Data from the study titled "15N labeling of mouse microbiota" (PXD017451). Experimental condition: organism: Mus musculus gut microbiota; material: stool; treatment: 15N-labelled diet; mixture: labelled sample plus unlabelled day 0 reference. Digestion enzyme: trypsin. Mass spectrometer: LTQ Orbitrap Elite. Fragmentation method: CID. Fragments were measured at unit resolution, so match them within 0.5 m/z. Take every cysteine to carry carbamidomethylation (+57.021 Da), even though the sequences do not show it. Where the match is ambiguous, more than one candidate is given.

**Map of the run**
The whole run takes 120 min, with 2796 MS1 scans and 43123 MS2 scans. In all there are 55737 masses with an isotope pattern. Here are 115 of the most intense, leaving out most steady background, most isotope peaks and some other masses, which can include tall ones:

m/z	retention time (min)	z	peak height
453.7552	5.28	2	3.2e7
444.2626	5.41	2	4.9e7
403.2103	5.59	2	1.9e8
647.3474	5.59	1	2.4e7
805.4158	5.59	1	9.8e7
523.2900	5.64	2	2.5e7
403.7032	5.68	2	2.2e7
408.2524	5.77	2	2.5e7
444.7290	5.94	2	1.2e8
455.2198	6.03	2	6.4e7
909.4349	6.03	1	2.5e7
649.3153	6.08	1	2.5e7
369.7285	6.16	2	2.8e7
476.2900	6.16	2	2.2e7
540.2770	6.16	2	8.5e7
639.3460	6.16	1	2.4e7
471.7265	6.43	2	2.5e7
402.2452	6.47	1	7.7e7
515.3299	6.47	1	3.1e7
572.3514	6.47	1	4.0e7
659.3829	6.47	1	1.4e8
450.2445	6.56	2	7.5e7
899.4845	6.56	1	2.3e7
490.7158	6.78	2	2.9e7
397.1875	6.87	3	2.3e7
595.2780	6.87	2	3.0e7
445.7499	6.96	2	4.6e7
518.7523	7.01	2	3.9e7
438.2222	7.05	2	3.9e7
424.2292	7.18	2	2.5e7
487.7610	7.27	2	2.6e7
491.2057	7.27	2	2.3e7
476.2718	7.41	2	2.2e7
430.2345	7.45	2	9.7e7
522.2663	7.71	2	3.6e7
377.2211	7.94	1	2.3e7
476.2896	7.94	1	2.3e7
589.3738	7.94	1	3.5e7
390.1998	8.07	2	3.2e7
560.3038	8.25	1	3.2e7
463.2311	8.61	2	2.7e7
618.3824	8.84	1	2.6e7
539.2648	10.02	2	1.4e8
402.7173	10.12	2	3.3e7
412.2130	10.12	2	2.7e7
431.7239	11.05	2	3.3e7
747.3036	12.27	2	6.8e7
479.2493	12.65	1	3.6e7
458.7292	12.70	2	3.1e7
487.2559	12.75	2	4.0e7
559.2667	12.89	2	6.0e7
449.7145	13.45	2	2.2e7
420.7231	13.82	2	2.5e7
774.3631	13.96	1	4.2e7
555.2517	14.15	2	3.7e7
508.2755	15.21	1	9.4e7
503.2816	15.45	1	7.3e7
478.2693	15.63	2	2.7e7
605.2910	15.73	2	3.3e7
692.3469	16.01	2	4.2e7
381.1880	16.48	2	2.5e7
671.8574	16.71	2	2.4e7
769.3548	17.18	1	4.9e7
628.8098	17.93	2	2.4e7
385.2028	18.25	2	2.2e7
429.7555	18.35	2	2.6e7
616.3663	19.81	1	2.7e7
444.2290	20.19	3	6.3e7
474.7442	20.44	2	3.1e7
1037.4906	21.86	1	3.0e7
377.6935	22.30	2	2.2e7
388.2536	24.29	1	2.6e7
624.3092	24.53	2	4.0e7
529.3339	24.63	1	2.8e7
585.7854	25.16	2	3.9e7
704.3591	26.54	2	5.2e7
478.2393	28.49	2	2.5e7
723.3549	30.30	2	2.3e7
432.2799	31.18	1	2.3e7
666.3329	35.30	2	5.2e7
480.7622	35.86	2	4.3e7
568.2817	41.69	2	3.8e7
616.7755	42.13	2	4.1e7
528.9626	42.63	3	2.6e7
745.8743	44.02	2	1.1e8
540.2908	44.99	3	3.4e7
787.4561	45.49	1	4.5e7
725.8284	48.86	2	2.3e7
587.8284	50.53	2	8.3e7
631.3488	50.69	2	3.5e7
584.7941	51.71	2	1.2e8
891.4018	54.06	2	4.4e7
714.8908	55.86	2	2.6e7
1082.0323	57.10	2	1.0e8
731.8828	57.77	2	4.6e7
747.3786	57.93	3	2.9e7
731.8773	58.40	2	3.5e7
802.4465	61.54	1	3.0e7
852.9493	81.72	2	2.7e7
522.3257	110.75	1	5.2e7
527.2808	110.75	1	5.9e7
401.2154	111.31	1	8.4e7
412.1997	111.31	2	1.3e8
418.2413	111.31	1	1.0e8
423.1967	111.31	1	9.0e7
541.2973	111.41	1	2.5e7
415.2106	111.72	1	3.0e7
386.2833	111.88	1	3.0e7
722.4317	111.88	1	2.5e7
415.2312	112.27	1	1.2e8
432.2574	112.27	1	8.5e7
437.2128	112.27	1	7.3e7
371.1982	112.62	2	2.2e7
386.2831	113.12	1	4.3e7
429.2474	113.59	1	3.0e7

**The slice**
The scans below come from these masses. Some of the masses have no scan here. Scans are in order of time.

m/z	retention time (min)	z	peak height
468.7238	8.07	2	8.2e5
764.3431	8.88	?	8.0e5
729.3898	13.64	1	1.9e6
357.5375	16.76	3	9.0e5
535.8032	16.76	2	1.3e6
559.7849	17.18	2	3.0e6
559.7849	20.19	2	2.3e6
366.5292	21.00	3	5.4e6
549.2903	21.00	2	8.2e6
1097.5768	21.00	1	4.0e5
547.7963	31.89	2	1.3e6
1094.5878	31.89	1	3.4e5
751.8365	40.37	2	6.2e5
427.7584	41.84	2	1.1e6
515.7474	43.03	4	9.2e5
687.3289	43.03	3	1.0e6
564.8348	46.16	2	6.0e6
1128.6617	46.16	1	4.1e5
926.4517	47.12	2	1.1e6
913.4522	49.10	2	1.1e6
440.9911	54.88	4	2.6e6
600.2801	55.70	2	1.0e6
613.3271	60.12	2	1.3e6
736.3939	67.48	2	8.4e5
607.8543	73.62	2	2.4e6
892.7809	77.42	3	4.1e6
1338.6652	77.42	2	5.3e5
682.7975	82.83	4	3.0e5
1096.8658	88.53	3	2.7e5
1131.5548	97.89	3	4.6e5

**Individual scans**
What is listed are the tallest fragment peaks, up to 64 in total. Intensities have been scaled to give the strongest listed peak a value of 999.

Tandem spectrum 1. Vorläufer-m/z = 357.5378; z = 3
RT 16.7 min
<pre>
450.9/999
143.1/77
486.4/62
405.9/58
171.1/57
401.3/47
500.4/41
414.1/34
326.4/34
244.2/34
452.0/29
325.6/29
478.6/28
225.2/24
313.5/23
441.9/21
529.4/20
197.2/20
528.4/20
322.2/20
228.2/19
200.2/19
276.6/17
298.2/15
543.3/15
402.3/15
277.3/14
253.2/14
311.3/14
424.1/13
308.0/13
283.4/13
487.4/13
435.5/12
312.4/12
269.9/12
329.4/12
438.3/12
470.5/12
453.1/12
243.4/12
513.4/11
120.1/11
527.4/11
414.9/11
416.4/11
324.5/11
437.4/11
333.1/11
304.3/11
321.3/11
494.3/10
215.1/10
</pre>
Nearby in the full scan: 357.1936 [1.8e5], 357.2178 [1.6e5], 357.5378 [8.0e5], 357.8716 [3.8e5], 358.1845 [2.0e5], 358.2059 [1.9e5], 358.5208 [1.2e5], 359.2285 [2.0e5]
Peak annotations:
450.9,y8²⁺
143.1,a2
171.1,b2
401.3,y7²⁺
500.4,y9²⁺
244.2,y2
Candidates:
- AVVDAGWKPK | probable

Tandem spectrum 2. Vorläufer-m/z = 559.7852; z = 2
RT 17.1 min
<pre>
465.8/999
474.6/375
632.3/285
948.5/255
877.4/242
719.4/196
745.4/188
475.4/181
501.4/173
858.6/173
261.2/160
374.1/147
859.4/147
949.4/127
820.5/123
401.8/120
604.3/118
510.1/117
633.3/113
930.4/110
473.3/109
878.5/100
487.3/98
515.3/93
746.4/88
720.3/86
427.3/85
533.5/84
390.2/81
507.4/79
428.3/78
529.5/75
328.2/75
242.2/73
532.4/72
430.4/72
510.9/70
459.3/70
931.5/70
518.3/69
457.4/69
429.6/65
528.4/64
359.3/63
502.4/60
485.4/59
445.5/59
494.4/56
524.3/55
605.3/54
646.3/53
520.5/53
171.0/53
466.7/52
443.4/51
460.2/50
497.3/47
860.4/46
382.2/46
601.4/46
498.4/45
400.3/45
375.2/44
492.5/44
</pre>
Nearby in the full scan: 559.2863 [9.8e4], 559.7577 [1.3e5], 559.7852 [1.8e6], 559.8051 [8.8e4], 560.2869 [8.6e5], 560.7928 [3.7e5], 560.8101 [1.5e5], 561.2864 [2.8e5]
Peak annotations:
465.8,y9-H2O²⁺
474.6,y9²⁺
948.5,y9
877.4,y8
719.4,y6
501.4,y10-H2O²⁺
949.4,y9 isotope
820.5,y7
401.8,y7-H2O²⁺
604.3,y5
930.4,y9-H2O
473.3,y4
878.5,y8 isotope
487.3,a6
515.3,b6
720.3,y6 isotope
242.2,b3
359.3,y3
605.3,y5 isotope
646.3,b7
171.0,b2
497.3,b6-H2O
382.2,b5-H2O
400.3,b5
Candidates:
- VAAGTDMNALR | secure

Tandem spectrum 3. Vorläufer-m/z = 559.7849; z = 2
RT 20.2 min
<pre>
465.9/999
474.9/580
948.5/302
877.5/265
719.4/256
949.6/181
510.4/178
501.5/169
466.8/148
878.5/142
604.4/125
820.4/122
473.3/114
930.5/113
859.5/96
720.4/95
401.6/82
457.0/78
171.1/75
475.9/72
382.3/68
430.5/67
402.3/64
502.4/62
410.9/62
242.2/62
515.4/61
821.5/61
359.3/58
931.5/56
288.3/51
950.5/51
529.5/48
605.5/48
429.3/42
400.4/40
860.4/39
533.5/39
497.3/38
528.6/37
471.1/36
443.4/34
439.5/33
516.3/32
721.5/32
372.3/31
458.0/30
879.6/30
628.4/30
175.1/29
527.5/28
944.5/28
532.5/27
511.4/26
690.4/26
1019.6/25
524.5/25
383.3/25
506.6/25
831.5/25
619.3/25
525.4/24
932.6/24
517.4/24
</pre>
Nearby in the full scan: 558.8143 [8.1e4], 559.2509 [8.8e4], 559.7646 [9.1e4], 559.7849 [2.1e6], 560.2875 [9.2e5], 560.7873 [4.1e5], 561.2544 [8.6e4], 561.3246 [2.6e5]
Same precursor as scan 2, but 3 min later. The peaks in common include that scan's y3, y4, y5, y6, y7, y8, y9 and y9²⁺.
Peak annotations:
465.9,y9-H2O²⁺
474.9,y9²⁺
948.5,y9
877.5,y8
719.4,y6
949.6,y9 isotope
510.4,y10²⁺
501.5,y10-H2O²⁺
878.5,y8 isotope
604.4,y5
820.4,y7
473.3,y4
930.5,y9-H2O
859.5,y8-H2O
720.4,y6 isotope
171.1,b2
382.3,b5-H2O
242.2,b3
515.4,b6
821.5,y7 isotope
359.3,y3
288.3,y2
605.5,y5 isotope
400.4,b5
497.3,b6-H2O
628.4,b7-H2O
175.1,y1
944.5,b10
1019.6,y10
383.3,b5-H2O isotope
831.5,b9
Candidates:
- VAAGTDMNALR | secure

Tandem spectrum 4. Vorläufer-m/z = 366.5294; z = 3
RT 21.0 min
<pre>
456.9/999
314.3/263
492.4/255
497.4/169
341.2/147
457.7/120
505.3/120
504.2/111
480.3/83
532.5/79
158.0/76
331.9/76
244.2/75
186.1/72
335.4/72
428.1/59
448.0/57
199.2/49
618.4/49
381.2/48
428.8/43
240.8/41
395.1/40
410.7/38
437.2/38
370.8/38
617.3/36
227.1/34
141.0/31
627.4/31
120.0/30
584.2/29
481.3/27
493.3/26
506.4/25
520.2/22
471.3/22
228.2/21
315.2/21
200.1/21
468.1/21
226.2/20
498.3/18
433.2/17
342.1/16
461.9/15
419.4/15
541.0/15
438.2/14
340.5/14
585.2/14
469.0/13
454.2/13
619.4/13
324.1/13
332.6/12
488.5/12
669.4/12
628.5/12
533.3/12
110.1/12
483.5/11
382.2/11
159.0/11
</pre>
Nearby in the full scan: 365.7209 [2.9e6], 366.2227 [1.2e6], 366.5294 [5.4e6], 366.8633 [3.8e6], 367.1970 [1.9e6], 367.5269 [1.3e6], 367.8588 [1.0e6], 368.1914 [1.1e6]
Peak annotations:
456.9,y8²⁺
314.3,y5²⁺
492.4,y9²⁺
341.2,b4-NH3
480.3,y4
244.2,y2
186.1,b2
618.4,b6
381.2,y3
370.8,y6²⁺
627.4,y5
120.0,F immonium
481.3,y4 isotope
471.3,b5
619.4,b6 isotope
628.5,y5 isotope
382.2,y3 isotope
Candidates:
- NAGDLFVHPK | secure

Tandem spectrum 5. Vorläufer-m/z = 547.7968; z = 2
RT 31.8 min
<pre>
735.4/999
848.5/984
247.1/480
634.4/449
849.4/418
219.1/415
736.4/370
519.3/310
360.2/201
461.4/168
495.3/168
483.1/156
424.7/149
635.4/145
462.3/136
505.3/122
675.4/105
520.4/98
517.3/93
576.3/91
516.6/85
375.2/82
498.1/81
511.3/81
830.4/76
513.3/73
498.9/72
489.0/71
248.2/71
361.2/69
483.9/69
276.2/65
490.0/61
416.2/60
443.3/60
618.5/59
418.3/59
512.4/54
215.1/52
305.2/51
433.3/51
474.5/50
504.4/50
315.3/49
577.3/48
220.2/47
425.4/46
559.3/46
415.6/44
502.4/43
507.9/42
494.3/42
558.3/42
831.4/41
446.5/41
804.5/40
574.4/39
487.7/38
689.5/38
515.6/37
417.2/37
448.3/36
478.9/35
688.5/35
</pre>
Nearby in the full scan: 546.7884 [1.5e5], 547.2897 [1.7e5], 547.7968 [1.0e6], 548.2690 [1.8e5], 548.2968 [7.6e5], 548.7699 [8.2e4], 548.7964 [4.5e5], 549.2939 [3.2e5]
Peak annotations:
735.4,y7
848.5,y8
247.1,b2
634.4,y6
849.4,y8 isotope
219.1,a2
736.4,y7 isotope
519.3,y5
360.2,b3
461.4,b4
424.7,y8²⁺
635.4,y6 isotope
462.3,y4
520.4,y5 isotope
576.3,b5
375.2,y3
830.4,y8-H2O
361.2,b3 isotope
276.2,y2
443.3,b4-H2O
433.3,a4
558.3,b5-H2O
Candidates:
- VFITDGSVTR | secure

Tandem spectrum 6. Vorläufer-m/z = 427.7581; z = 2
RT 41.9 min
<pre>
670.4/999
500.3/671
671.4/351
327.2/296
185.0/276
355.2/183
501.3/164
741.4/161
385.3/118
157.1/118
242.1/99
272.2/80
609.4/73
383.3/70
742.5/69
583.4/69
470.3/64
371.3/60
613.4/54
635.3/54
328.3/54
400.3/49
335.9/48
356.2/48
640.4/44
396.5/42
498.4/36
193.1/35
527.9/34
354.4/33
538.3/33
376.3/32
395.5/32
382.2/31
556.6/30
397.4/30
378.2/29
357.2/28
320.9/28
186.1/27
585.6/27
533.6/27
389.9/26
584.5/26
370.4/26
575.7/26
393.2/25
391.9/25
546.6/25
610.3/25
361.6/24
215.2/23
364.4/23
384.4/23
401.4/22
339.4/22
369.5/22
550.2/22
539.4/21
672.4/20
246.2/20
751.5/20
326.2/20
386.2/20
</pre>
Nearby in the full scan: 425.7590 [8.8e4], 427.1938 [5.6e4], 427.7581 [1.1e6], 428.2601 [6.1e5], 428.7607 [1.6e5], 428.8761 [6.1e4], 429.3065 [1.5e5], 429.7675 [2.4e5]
Peak annotations:
670.4,y6
500.3,y4
671.4,y6 isotope
185.0,b2
355.2,b4
501.3,y4 isotope
741.4,y7
385.3,y3
157.1,a2 or y1-H2O
242.1,b3
272.2,y2
742.5,y7 isotope
583.4,b6
470.3,b5
613.4,y5
356.2,b4 isotope
584.5,b6 isotope
386.2,y3 isotope
Candidates:
- IAGIDLPR | uncertain
- IAGIDIPR | uncertain

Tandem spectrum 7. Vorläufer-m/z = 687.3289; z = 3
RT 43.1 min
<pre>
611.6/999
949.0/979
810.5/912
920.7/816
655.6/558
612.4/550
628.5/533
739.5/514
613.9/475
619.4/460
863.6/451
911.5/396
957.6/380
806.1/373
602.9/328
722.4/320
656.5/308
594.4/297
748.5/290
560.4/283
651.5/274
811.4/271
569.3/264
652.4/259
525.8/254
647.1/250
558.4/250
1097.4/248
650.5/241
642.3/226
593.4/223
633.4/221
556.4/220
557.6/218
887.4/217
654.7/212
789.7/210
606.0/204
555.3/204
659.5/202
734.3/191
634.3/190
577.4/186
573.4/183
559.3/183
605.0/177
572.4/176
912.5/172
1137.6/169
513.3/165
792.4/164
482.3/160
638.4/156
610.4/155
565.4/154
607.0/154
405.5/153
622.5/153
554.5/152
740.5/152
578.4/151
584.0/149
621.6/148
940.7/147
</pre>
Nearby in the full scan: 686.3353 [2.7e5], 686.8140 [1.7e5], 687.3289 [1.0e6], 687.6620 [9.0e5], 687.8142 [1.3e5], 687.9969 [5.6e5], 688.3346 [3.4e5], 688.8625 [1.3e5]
Peak annotations:
611.6,y5
949.0,y17²⁺
810.5,y7
920.7,y16²⁺
739.5,y6
863.6,y15²⁺
957.6,b17²⁺
806.1,y14²⁺
594.4,y5-NH3
748.5,y13²⁺
811.4,y7 isotope
569.3,b10²⁺
525.8,b9²⁺
593.4,y5-H2O
1137.6,b10
792.4,y7-H2O
482.3,y4
740.5,y6 isotope
Candidates:
- YGNDDDRVDSIAQEVVHK | secure

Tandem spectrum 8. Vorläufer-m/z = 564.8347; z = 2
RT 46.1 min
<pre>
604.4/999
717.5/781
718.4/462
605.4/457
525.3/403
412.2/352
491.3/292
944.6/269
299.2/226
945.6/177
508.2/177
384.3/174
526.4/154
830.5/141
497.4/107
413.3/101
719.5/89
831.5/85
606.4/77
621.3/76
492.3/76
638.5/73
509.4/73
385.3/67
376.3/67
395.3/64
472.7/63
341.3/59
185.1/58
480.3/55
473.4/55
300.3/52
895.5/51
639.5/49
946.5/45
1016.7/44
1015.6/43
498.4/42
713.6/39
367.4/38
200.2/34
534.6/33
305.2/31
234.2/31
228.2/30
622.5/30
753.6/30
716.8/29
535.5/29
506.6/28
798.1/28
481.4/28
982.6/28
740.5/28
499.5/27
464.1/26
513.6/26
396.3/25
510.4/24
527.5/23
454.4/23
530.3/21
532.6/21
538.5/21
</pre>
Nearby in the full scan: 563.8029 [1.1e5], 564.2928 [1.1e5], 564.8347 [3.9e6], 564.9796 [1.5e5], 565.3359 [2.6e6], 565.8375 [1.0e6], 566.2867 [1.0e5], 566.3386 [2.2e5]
Peak annotations:
604.4,y5
717.5,y6
718.4,y6 isotope
605.4,y5 isotope
525.3,b5
412.2,b4
491.3,y4
299.2,b3
384.3,a4
526.4,b5 isotope
830.5,y7
497.4,a5
413.3,b4 isotope
831.5,y7 isotope
492.3,y4 isotope
638.5,b6
376.3,y3
395.3,b4-NH3
753.6,b7
982.6,b9
Candidates:
- GKILIIDDNK | probable

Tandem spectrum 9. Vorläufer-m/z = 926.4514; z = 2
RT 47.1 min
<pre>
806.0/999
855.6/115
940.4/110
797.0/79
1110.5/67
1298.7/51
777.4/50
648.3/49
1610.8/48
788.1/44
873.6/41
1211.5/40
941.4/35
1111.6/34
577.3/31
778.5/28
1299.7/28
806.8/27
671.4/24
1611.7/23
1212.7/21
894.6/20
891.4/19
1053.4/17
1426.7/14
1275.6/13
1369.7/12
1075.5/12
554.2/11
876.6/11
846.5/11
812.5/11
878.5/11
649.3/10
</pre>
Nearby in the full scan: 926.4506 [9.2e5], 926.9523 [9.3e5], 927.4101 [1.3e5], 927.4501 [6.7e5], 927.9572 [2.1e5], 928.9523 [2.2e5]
Peak annotations:
806.0,y15²⁺
855.6,y16²⁺
940.4,y7
797.0,y15-H2O²⁺
1110.5,y9
1298.7,y11
777.4,y6
648.3,y5
1610.8,y15
1211.5,y10
941.4,y7 isotope
1111.6,y9 isotope
577.3,y4
778.5,y6 isotope
1299.7,y11 isotope
1611.7,y15 isotope
1212.7,y10 isotope
894.6,b11-H2O
1275.6,b14
1075.5,b12
649.3,y5 isotope
Candidates:
- AAVPSGASTGIYEACELR | secure

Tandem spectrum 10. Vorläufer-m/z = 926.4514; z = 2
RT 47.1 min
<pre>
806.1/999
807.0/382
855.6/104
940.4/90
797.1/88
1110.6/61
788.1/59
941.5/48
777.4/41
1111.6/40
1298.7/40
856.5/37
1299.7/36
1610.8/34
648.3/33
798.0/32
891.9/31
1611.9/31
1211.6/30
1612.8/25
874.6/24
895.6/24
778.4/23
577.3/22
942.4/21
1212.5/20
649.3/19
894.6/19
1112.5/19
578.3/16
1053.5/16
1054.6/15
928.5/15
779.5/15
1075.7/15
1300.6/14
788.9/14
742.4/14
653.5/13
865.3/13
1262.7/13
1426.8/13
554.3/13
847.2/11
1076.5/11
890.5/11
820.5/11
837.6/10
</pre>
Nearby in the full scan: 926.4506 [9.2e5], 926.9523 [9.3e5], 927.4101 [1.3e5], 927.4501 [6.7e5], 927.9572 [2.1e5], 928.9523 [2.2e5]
The same precursor as scan 9 and at about the same time. The peaks in common include scan 9's y6, y7, y9, y10, y11, y15, y15²⁺ and y16²⁺.
Peak annotations:
806.1,y15²⁺
855.6,y16²⁺
940.4,y7
797.1,y15-H2O²⁺
1110.6,y9
941.5,y7 isotope
777.4,y6
1111.6,y9 isotope
1298.7,y11
1299.7,y11 isotope
1610.8,y15
648.3,y5
1611.9,y15 isotope
1211.6,y10
778.4,y6 isotope
577.3,y4
1212.5,y10 isotope
1053.5,y8
742.4,b9
554.3,b7
Candidates:
- AAVPSGASTGIYEACELR | secure

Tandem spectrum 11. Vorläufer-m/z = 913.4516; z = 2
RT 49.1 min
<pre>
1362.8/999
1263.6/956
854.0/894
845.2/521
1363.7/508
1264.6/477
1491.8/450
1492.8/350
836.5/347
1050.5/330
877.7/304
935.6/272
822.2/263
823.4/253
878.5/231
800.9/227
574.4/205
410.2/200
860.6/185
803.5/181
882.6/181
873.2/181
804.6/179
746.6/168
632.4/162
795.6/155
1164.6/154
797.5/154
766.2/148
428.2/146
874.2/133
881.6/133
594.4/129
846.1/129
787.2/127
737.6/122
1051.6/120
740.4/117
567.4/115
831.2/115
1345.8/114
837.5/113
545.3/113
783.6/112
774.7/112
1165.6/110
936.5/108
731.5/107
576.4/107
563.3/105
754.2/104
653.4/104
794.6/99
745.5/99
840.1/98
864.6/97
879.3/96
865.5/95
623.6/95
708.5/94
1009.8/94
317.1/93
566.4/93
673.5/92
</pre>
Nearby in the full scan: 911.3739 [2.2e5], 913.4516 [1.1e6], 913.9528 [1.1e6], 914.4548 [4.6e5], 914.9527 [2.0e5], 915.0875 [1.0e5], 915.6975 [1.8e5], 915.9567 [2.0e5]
Peak annotations:
1362.8,b12
1263.6,b11
854.0,b15²⁺
1363.7,b12 isotope
1264.6,b11 isotope
1491.8,b13
1492.8,b13 isotope
1050.5,b9
935.6,b8
803.5,b14²⁺
1164.6,b10
594.4,b5
1051.6,b9 isotope
1345.8,y12
545.3,y5-H2O
1165.6,b10 isotope
936.5,b8 isotope
576.4,b5-H2O
563.3,y5
708.5,b6
317.1,y3-H2O
566.4,a5
Candidates:
- LEHTINNLDNVVENTT | secure

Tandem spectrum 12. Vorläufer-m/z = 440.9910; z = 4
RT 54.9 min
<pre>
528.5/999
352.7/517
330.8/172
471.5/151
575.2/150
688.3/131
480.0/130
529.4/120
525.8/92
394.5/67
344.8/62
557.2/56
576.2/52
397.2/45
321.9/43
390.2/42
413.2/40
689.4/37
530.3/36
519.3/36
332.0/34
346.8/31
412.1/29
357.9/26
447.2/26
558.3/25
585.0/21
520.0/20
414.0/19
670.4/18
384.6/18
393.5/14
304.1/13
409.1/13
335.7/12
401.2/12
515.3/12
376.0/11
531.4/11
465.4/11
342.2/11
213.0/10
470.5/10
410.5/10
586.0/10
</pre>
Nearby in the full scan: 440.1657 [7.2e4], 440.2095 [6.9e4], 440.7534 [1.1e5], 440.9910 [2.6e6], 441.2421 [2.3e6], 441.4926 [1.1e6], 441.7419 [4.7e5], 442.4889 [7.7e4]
Peak annotations:
352.7,y6²⁺
575.2,y10²⁺
525.8,y9²⁺
390.2,y3
519.3,y4
Candidates:
- QYVYGVLFSLAESRK at M+1 | uncertain

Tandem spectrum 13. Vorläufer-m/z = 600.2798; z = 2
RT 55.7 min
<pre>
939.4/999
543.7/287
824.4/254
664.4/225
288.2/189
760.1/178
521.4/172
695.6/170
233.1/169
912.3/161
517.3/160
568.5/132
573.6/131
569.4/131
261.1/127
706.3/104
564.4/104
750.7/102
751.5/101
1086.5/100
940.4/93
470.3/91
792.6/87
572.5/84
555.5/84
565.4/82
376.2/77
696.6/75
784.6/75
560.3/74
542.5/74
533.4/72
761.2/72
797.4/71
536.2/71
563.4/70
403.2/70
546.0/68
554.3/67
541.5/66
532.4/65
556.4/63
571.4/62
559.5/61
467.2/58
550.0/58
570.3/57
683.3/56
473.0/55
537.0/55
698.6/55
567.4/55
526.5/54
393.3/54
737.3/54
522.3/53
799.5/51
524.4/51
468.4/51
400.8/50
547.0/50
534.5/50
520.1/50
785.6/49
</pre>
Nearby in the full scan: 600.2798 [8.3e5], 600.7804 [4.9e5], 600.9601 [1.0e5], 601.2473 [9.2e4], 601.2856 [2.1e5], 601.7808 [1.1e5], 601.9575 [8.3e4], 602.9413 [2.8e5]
Peak annotations:
939.4,y7
543.7,y8²⁺
824.4,y6
664.4,y5
288.2,y2
233.1,a2
912.3,b7
517.3,y4
261.1,b2
1086.5,y8
940.4,y7 isotope
470.3,y7²⁺
376.2,b3
797.4,b6
536.2,b4
403.2,y3
683.3,b5
Candidates:
- IFDCFNDLR | secure

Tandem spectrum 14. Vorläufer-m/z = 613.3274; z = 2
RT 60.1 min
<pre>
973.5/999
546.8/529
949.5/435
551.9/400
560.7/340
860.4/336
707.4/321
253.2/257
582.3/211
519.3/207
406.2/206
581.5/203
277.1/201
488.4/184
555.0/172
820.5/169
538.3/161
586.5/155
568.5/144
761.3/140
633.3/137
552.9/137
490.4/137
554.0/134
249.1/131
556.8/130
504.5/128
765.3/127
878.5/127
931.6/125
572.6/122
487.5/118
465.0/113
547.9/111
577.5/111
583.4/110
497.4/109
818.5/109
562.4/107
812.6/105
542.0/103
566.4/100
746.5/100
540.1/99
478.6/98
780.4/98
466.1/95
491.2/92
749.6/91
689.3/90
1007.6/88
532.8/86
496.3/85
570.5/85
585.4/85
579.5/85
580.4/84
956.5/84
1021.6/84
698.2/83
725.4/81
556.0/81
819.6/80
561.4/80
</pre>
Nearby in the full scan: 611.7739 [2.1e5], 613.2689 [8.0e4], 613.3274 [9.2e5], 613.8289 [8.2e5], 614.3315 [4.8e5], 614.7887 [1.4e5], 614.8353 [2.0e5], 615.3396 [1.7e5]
Peak annotations:
973.5,b8
949.5,y8
560.7,b9²⁺
860.4,b7
707.4,y6
253.2,y2
519.3,b4
406.2,b3
277.1,b2
820.5,y7
761.3,b6
633.3,b5
249.1,a2
956.5,b8-NH3
Candidates:
- FEEINKVLFS | secure

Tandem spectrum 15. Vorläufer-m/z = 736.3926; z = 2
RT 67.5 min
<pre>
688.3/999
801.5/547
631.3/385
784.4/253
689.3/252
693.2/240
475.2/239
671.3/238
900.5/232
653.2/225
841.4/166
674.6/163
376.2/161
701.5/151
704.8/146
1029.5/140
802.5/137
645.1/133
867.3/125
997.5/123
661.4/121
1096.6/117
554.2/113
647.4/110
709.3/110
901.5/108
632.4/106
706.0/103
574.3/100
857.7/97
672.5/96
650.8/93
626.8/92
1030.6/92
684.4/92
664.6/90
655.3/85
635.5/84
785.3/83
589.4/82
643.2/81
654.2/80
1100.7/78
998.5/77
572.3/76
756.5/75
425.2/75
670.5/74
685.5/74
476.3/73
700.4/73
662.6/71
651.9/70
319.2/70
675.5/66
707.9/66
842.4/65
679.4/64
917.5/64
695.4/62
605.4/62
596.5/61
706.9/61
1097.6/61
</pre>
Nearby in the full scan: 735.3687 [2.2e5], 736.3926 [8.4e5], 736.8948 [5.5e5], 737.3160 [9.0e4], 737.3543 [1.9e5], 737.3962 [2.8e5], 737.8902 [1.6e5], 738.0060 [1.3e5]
Peak annotations:
688.3,y8
801.5,y9
631.3,y7
784.4,b7
689.3,y8 isotope
475.2,y5
671.3,b6
900.5,y10
841.4,b8
376.2,y4
1029.5,y11
802.5,y9 isotope
997.5,b10
1096.6,b11
554.2,b5-H2O
901.5,y10 isotope
632.4,y7 isotope
574.3,y6
672.5,b6 isotope
1030.6,y11 isotope
785.3,b7 isotope
643.2,a6
1100.7,y12
998.5,b10 isotope
572.3,b5
756.5,a7
425.2,b4-H2O
670.5,y8-H2O
476.3,y5 isotope
319.2,y3
842.4,b8 isotope
1097.6,b11 isotope
Candidates:
- EELAEVLGGVVGGSR | secure

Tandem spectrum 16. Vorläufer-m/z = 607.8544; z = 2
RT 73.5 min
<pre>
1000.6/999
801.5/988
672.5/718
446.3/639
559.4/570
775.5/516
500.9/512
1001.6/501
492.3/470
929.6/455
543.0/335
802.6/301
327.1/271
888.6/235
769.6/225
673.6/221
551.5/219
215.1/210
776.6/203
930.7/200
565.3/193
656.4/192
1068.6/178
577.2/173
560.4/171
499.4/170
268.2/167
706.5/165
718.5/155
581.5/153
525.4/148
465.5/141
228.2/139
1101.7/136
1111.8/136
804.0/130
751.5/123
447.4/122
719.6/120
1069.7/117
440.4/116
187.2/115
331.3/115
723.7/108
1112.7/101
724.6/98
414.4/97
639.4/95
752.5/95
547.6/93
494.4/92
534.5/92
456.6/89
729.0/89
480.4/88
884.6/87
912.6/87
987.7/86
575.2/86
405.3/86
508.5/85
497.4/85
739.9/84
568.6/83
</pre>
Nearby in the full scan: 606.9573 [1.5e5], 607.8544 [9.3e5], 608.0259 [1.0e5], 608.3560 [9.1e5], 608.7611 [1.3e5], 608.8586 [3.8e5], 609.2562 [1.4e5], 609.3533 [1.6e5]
Peak annotations:
1000.6,y9
801.5,y7
672.5,y6
446.3,y4
559.4,y5
500.9,y9²⁺
1001.6,y9 isotope
929.6,y8
802.6,y7 isotope
769.6,b7
673.6,y6 isotope
551.5,y10²⁺
215.1,b2
930.7,y8 isotope
656.4,b6
1068.6,b10
560.4,y5 isotope
268.2,b3-H2O
525.4,b5-H2O
465.5,y8²⁺
1101.7,y10
751.5,b7-H2O
447.4,y4 isotope
1069.7,b10 isotope
187.2,a2
331.3,y3
414.4,b4
639.4,b6-NH3
884.6,b8
912.6,y8-NH3
Candidates:
- LTAQELIDAIK | secure

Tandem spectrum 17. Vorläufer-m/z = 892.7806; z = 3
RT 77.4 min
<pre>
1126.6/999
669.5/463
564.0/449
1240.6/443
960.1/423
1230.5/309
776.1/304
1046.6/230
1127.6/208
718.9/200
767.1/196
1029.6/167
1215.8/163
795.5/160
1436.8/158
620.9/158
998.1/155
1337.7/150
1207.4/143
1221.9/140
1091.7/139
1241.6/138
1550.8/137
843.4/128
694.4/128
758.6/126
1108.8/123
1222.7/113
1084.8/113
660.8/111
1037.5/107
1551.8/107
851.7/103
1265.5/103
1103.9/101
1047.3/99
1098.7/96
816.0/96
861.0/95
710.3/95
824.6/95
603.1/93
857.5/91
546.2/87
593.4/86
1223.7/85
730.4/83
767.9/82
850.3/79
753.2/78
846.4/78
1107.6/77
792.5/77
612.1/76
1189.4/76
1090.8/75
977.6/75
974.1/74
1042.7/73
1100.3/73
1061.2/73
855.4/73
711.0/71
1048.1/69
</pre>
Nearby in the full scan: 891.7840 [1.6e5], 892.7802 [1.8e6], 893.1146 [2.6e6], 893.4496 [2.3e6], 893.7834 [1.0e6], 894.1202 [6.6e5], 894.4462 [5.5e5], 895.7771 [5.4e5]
Peak annotations:
1126.6,y10
669.5,b12²⁺
564.0,y10²⁺
1240.6,y11
1230.5,b22²⁺
776.1,b14²⁺
1127.6,y10 isotope
718.9,b13²⁺ or y13-H2O²⁺
767.1,b14-H2O²⁺ or y21-H2O³⁺
1029.6,y9
1215.8,y22²⁺
795.5,y7
1436.8,b13
620.9,y11²⁺
1337.7,b12
1241.6,y11 isotope
1550.8,b14
694.4,y6
1108.8,y20²⁺
1037.5,b9
1551.8,b14 isotope
1265.5,y23²⁺ or b23²⁺
824.6,b15²⁺
593.4,y5
977.6,y18²⁺
1042.7,b19²⁺
Candidates:
- FVLTFDKDANADVNPFSTTEFVAK | secure

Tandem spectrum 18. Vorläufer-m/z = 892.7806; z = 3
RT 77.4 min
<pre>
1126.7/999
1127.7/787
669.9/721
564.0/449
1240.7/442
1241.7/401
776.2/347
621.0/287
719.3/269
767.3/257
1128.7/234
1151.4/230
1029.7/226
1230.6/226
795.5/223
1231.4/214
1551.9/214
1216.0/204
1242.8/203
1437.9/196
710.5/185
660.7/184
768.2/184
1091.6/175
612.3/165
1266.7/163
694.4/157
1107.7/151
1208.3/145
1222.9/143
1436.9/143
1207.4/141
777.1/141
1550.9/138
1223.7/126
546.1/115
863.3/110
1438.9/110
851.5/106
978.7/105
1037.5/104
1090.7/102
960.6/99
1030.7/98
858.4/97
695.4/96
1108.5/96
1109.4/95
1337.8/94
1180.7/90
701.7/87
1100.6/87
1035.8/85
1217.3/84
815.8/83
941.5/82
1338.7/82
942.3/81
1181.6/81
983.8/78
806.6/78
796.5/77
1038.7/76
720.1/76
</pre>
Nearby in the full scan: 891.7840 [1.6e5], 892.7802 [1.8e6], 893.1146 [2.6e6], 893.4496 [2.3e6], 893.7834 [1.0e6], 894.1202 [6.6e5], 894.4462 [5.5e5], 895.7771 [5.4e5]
The same precursor as scan 17 and at about the same time. Recurring here: scan 17's y6, y7, y9, y10, y10²⁺, y11, y11²⁺ and y22²⁺.
Peak annotations:
1126.7,y10
1127.7,y10 isotope
564.0,y10²⁺
1240.7,y11
1241.7,y11 isotope
776.2,b14²⁺
621.0,y11²⁺
1029.7,y9
795.5,y7
1216.0,y22²⁺
694.4,y6
1550.9,b14
851.5,b7
1030.7,y9 isotope
1337.8,b12
1180.7,b21²⁺
941.5,b17²⁺
1338.7,b12 isotope
983.8,b18-NH3²⁺
796.5,y7 isotope
Candidates:
- FVLTFDKDANADVNPFSTTEFVAK | secure

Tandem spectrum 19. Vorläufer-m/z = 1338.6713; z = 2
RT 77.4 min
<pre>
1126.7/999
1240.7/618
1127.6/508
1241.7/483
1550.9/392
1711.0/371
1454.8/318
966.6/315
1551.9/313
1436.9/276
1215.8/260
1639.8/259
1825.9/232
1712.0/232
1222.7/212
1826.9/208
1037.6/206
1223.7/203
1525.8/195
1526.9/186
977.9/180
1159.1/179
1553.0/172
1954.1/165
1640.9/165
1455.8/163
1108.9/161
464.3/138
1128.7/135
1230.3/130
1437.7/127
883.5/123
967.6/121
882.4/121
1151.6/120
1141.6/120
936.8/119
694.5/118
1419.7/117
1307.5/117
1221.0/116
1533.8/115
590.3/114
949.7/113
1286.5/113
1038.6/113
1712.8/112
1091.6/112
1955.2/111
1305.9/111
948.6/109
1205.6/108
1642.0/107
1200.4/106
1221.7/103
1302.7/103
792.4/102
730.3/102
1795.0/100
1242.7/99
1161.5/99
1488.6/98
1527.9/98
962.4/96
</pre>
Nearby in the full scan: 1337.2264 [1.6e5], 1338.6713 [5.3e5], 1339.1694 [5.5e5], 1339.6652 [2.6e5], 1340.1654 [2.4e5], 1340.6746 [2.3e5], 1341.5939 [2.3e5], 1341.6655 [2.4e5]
Same neutral mass as scan 17, at another charge and at about the same time. Recurring here: scan 17's b9, b13, b14, b22²⁺, y6, y10, y11 and y22²⁺.
Peak annotations:
1126.7,y10
1240.7,y11
1127.6,y10 isotope
1241.7,y11 isotope
1550.9,b14
1711.0,y16
1454.8,y13
966.6,b8
1551.9,b14 isotope
1436.9,b13
1215.8,y22²⁺
1639.8,y15
1825.9,y17
1712.0,y16 isotope
1222.7,b11
1826.9,y17 isotope
1037.6,b9
1525.8,y14
1526.9,y14 isotope
1159.1,y21²⁺
1954.1,y18
1640.9,y15 isotope
1455.8,y13 isotope
464.3,y4
1230.3,b22²⁺
1437.7,b13 isotope
967.6,b8 isotope
882.4,y8
1151.6,b10
694.5,y6
1419.7,b13-NH3
1533.8,b14-NH3
590.3,b5-H2O
949.7,b8-NH3
1038.6,b9 isotope
1955.2,y18 isotope
948.6,b8-H2O
1205.6,b11-NH3
1795.0,b16
Candidates:
- FVLTFDKDANADVNPFSTTEFVAK | secure

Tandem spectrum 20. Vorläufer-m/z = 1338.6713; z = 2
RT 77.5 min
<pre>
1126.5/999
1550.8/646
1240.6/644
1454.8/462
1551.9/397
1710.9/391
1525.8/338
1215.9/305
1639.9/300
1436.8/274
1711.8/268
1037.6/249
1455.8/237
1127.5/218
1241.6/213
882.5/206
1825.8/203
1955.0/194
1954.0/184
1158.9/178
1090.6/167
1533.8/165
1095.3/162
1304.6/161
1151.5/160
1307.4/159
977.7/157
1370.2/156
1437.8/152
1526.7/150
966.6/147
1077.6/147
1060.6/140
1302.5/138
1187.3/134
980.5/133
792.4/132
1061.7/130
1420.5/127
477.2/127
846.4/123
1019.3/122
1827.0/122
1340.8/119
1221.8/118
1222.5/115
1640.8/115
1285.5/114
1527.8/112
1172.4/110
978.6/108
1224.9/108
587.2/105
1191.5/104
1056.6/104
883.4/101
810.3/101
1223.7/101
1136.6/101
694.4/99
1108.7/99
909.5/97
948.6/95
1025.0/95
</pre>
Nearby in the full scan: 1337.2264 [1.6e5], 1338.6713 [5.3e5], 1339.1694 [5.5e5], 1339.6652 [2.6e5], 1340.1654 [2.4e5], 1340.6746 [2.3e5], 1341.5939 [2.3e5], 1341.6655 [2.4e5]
Same precursor as scan 19 and at about the same time. The peaks in common include that scan's y11, y13, y14, y15, y16, y17, y18 and y22²⁺.
Peak annotations:
1126.5,y10
1550.8,b14
1240.6,y11
1454.8,y13
1551.9,b14 isotope
1710.9,y16
1525.8,y14
1215.9,y22²⁺
1639.9,y15
1436.8,b13
1711.8,y16 isotope
1037.6,b9
1455.8,y13 isotope
1127.5,y10 isotope
1241.6,y11 isotope
882.5,y8
1825.8,y17
1955.0,y18 isotope
1954.0,y18
1533.8,b14-NH3
1151.5,b10
977.7,y18²⁺
1437.8,b13 isotope
1526.7,y14 isotope
966.6,b8
1827.0,y17 isotope
1222.5,b11
1640.8,y15 isotope
883.4,y8 isotope
694.4,y6
1108.7,y20²⁺
948.6,b8-H2O
Candidates:
- FVLTFDKDANADVNPFSTTEFVAK | secure

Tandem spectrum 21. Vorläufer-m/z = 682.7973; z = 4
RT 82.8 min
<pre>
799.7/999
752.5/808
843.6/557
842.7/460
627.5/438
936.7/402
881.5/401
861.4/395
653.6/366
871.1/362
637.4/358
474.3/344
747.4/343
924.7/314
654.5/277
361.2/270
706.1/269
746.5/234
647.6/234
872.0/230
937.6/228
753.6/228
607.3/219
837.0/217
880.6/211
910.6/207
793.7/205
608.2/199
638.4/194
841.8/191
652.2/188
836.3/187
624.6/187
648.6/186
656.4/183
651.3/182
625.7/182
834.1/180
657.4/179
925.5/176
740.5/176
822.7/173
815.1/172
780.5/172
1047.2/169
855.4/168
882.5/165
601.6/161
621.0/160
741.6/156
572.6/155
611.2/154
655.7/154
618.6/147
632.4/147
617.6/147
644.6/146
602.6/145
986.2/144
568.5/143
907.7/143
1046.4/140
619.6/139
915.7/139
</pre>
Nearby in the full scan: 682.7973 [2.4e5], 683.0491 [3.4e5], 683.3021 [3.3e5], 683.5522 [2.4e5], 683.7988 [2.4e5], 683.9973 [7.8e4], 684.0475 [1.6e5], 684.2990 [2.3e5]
Peak annotations:
752.5,y5
842.7,b17²⁺
936.7,y15²⁺
881.5,y6
871.1,y14²⁺
637.4,y4
474.3,y3
924.7,b18²⁺
361.2,y2
706.1,b14²⁺
753.6,y5 isotope
638.4,y4 isotope
834.1,b17-H2O²⁺
882.5,y6 isotope
621.0,b12²⁺
986.2,y16²⁺
1046.4,b20²⁺
Candidates:
- FGQGTGPIVMDDVACGGYEDYLWR, carrying a sodium ion in place of a proton (+21.982 Da) at an undetermined site | uncertain

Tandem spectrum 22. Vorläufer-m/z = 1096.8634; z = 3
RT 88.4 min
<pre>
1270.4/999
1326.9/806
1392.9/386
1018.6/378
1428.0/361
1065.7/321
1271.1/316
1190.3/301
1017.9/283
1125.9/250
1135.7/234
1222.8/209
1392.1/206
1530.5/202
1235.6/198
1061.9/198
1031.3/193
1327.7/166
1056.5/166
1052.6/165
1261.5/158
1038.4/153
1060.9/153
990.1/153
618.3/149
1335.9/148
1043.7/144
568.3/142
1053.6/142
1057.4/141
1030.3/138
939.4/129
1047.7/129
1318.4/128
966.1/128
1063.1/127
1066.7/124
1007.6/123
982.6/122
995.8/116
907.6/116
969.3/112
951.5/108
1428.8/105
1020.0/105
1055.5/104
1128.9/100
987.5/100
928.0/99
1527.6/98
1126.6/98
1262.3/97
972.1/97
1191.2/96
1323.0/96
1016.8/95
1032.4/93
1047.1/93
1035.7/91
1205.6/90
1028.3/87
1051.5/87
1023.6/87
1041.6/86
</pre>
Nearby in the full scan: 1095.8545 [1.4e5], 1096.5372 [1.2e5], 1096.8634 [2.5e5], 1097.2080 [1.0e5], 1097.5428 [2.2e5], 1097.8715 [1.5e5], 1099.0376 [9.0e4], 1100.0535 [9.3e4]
Peak annotations:
1270.4,y23²⁺
1326.9,y24²⁺
1428.0,y26²⁺
1190.3,y22²⁺
1125.9,y21²⁺ or b20²⁺
1135.7,y11
1222.8,y12
1392.1,y25²⁺
1038.4,b9
618.3,y6
1335.9,b24²⁺ or y13
568.3,y11²⁺
939.4,y9
Candidates:
- QTGFAMLCETNPQEVMDLSPVAHLATIEGK at M+1 | favoured
- QTGFAMLCETNPQ(+0.98)EVMDLSPVAHLATIEGK | outside chance

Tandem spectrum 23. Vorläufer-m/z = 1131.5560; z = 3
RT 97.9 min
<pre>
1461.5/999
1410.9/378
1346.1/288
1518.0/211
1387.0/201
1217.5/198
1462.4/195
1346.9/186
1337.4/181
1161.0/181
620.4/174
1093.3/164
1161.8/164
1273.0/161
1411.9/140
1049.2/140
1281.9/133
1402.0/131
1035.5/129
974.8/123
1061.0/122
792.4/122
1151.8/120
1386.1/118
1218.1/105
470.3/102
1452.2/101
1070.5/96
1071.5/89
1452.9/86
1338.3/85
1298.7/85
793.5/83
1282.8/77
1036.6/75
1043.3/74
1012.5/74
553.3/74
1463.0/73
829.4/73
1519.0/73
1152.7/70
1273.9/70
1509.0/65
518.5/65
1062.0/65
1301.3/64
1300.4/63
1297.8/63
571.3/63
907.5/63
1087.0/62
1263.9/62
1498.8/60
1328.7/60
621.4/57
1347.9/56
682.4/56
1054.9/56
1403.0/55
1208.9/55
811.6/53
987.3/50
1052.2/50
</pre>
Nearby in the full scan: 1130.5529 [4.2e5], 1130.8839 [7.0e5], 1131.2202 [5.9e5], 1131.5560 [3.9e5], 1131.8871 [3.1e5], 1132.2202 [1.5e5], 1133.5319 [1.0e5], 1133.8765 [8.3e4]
Peak annotations: none made
Candidates: not identified

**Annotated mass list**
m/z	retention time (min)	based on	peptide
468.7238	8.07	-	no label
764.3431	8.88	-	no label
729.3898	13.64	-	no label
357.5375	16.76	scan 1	AVVDAGWKPK
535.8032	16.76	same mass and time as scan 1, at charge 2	AVVDAGWKPK
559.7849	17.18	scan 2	VAAGTDMNALR
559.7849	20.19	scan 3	VAAGTDMNALR
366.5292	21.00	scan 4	NAGDLFVHPK
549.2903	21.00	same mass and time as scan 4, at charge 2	NAGDLFVHPK
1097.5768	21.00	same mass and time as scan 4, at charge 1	NAGDLFVHPK
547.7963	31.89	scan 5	VFITDGSVTR
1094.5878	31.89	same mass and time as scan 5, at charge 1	VFITDGSVTR
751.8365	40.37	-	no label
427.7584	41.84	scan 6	IAGIDLPR (I or L uncertain)
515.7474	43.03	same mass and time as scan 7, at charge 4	YGNDDDRVDSIAQEVVHK
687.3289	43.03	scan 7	YGNDDDRVDSIAQEVVHK
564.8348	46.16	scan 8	GKILIIDDNK
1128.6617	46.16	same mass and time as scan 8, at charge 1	GKILIIDDNK
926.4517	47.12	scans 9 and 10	AAVPSGASTGIYEACELR
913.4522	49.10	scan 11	LEHTINNLDNVVENTT
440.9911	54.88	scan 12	QYVYGVLFSLAESRK at M+1 (only a guess)
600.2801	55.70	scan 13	IFDCFNDLR
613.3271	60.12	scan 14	FEEINKVLFS
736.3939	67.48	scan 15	EELAEVLGGVVGGSR
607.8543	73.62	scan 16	LTAQELIDAIK
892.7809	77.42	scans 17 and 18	FVLTFDKDANADVNPFSTTEFVAK
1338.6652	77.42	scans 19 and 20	FVLTFDKDANADVNPFSTTEFVAK
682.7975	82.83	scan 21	FGQGTGPIVMDDVACGGYEDYLWR, carrying a sodium ion in place of a proton (+21.982 Da) at an undetermined site (only a guess)
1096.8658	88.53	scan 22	QTGFAMLCETNPQEVMDLSPVAHLATIEGK at M+1 (uncertain)
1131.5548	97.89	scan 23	no label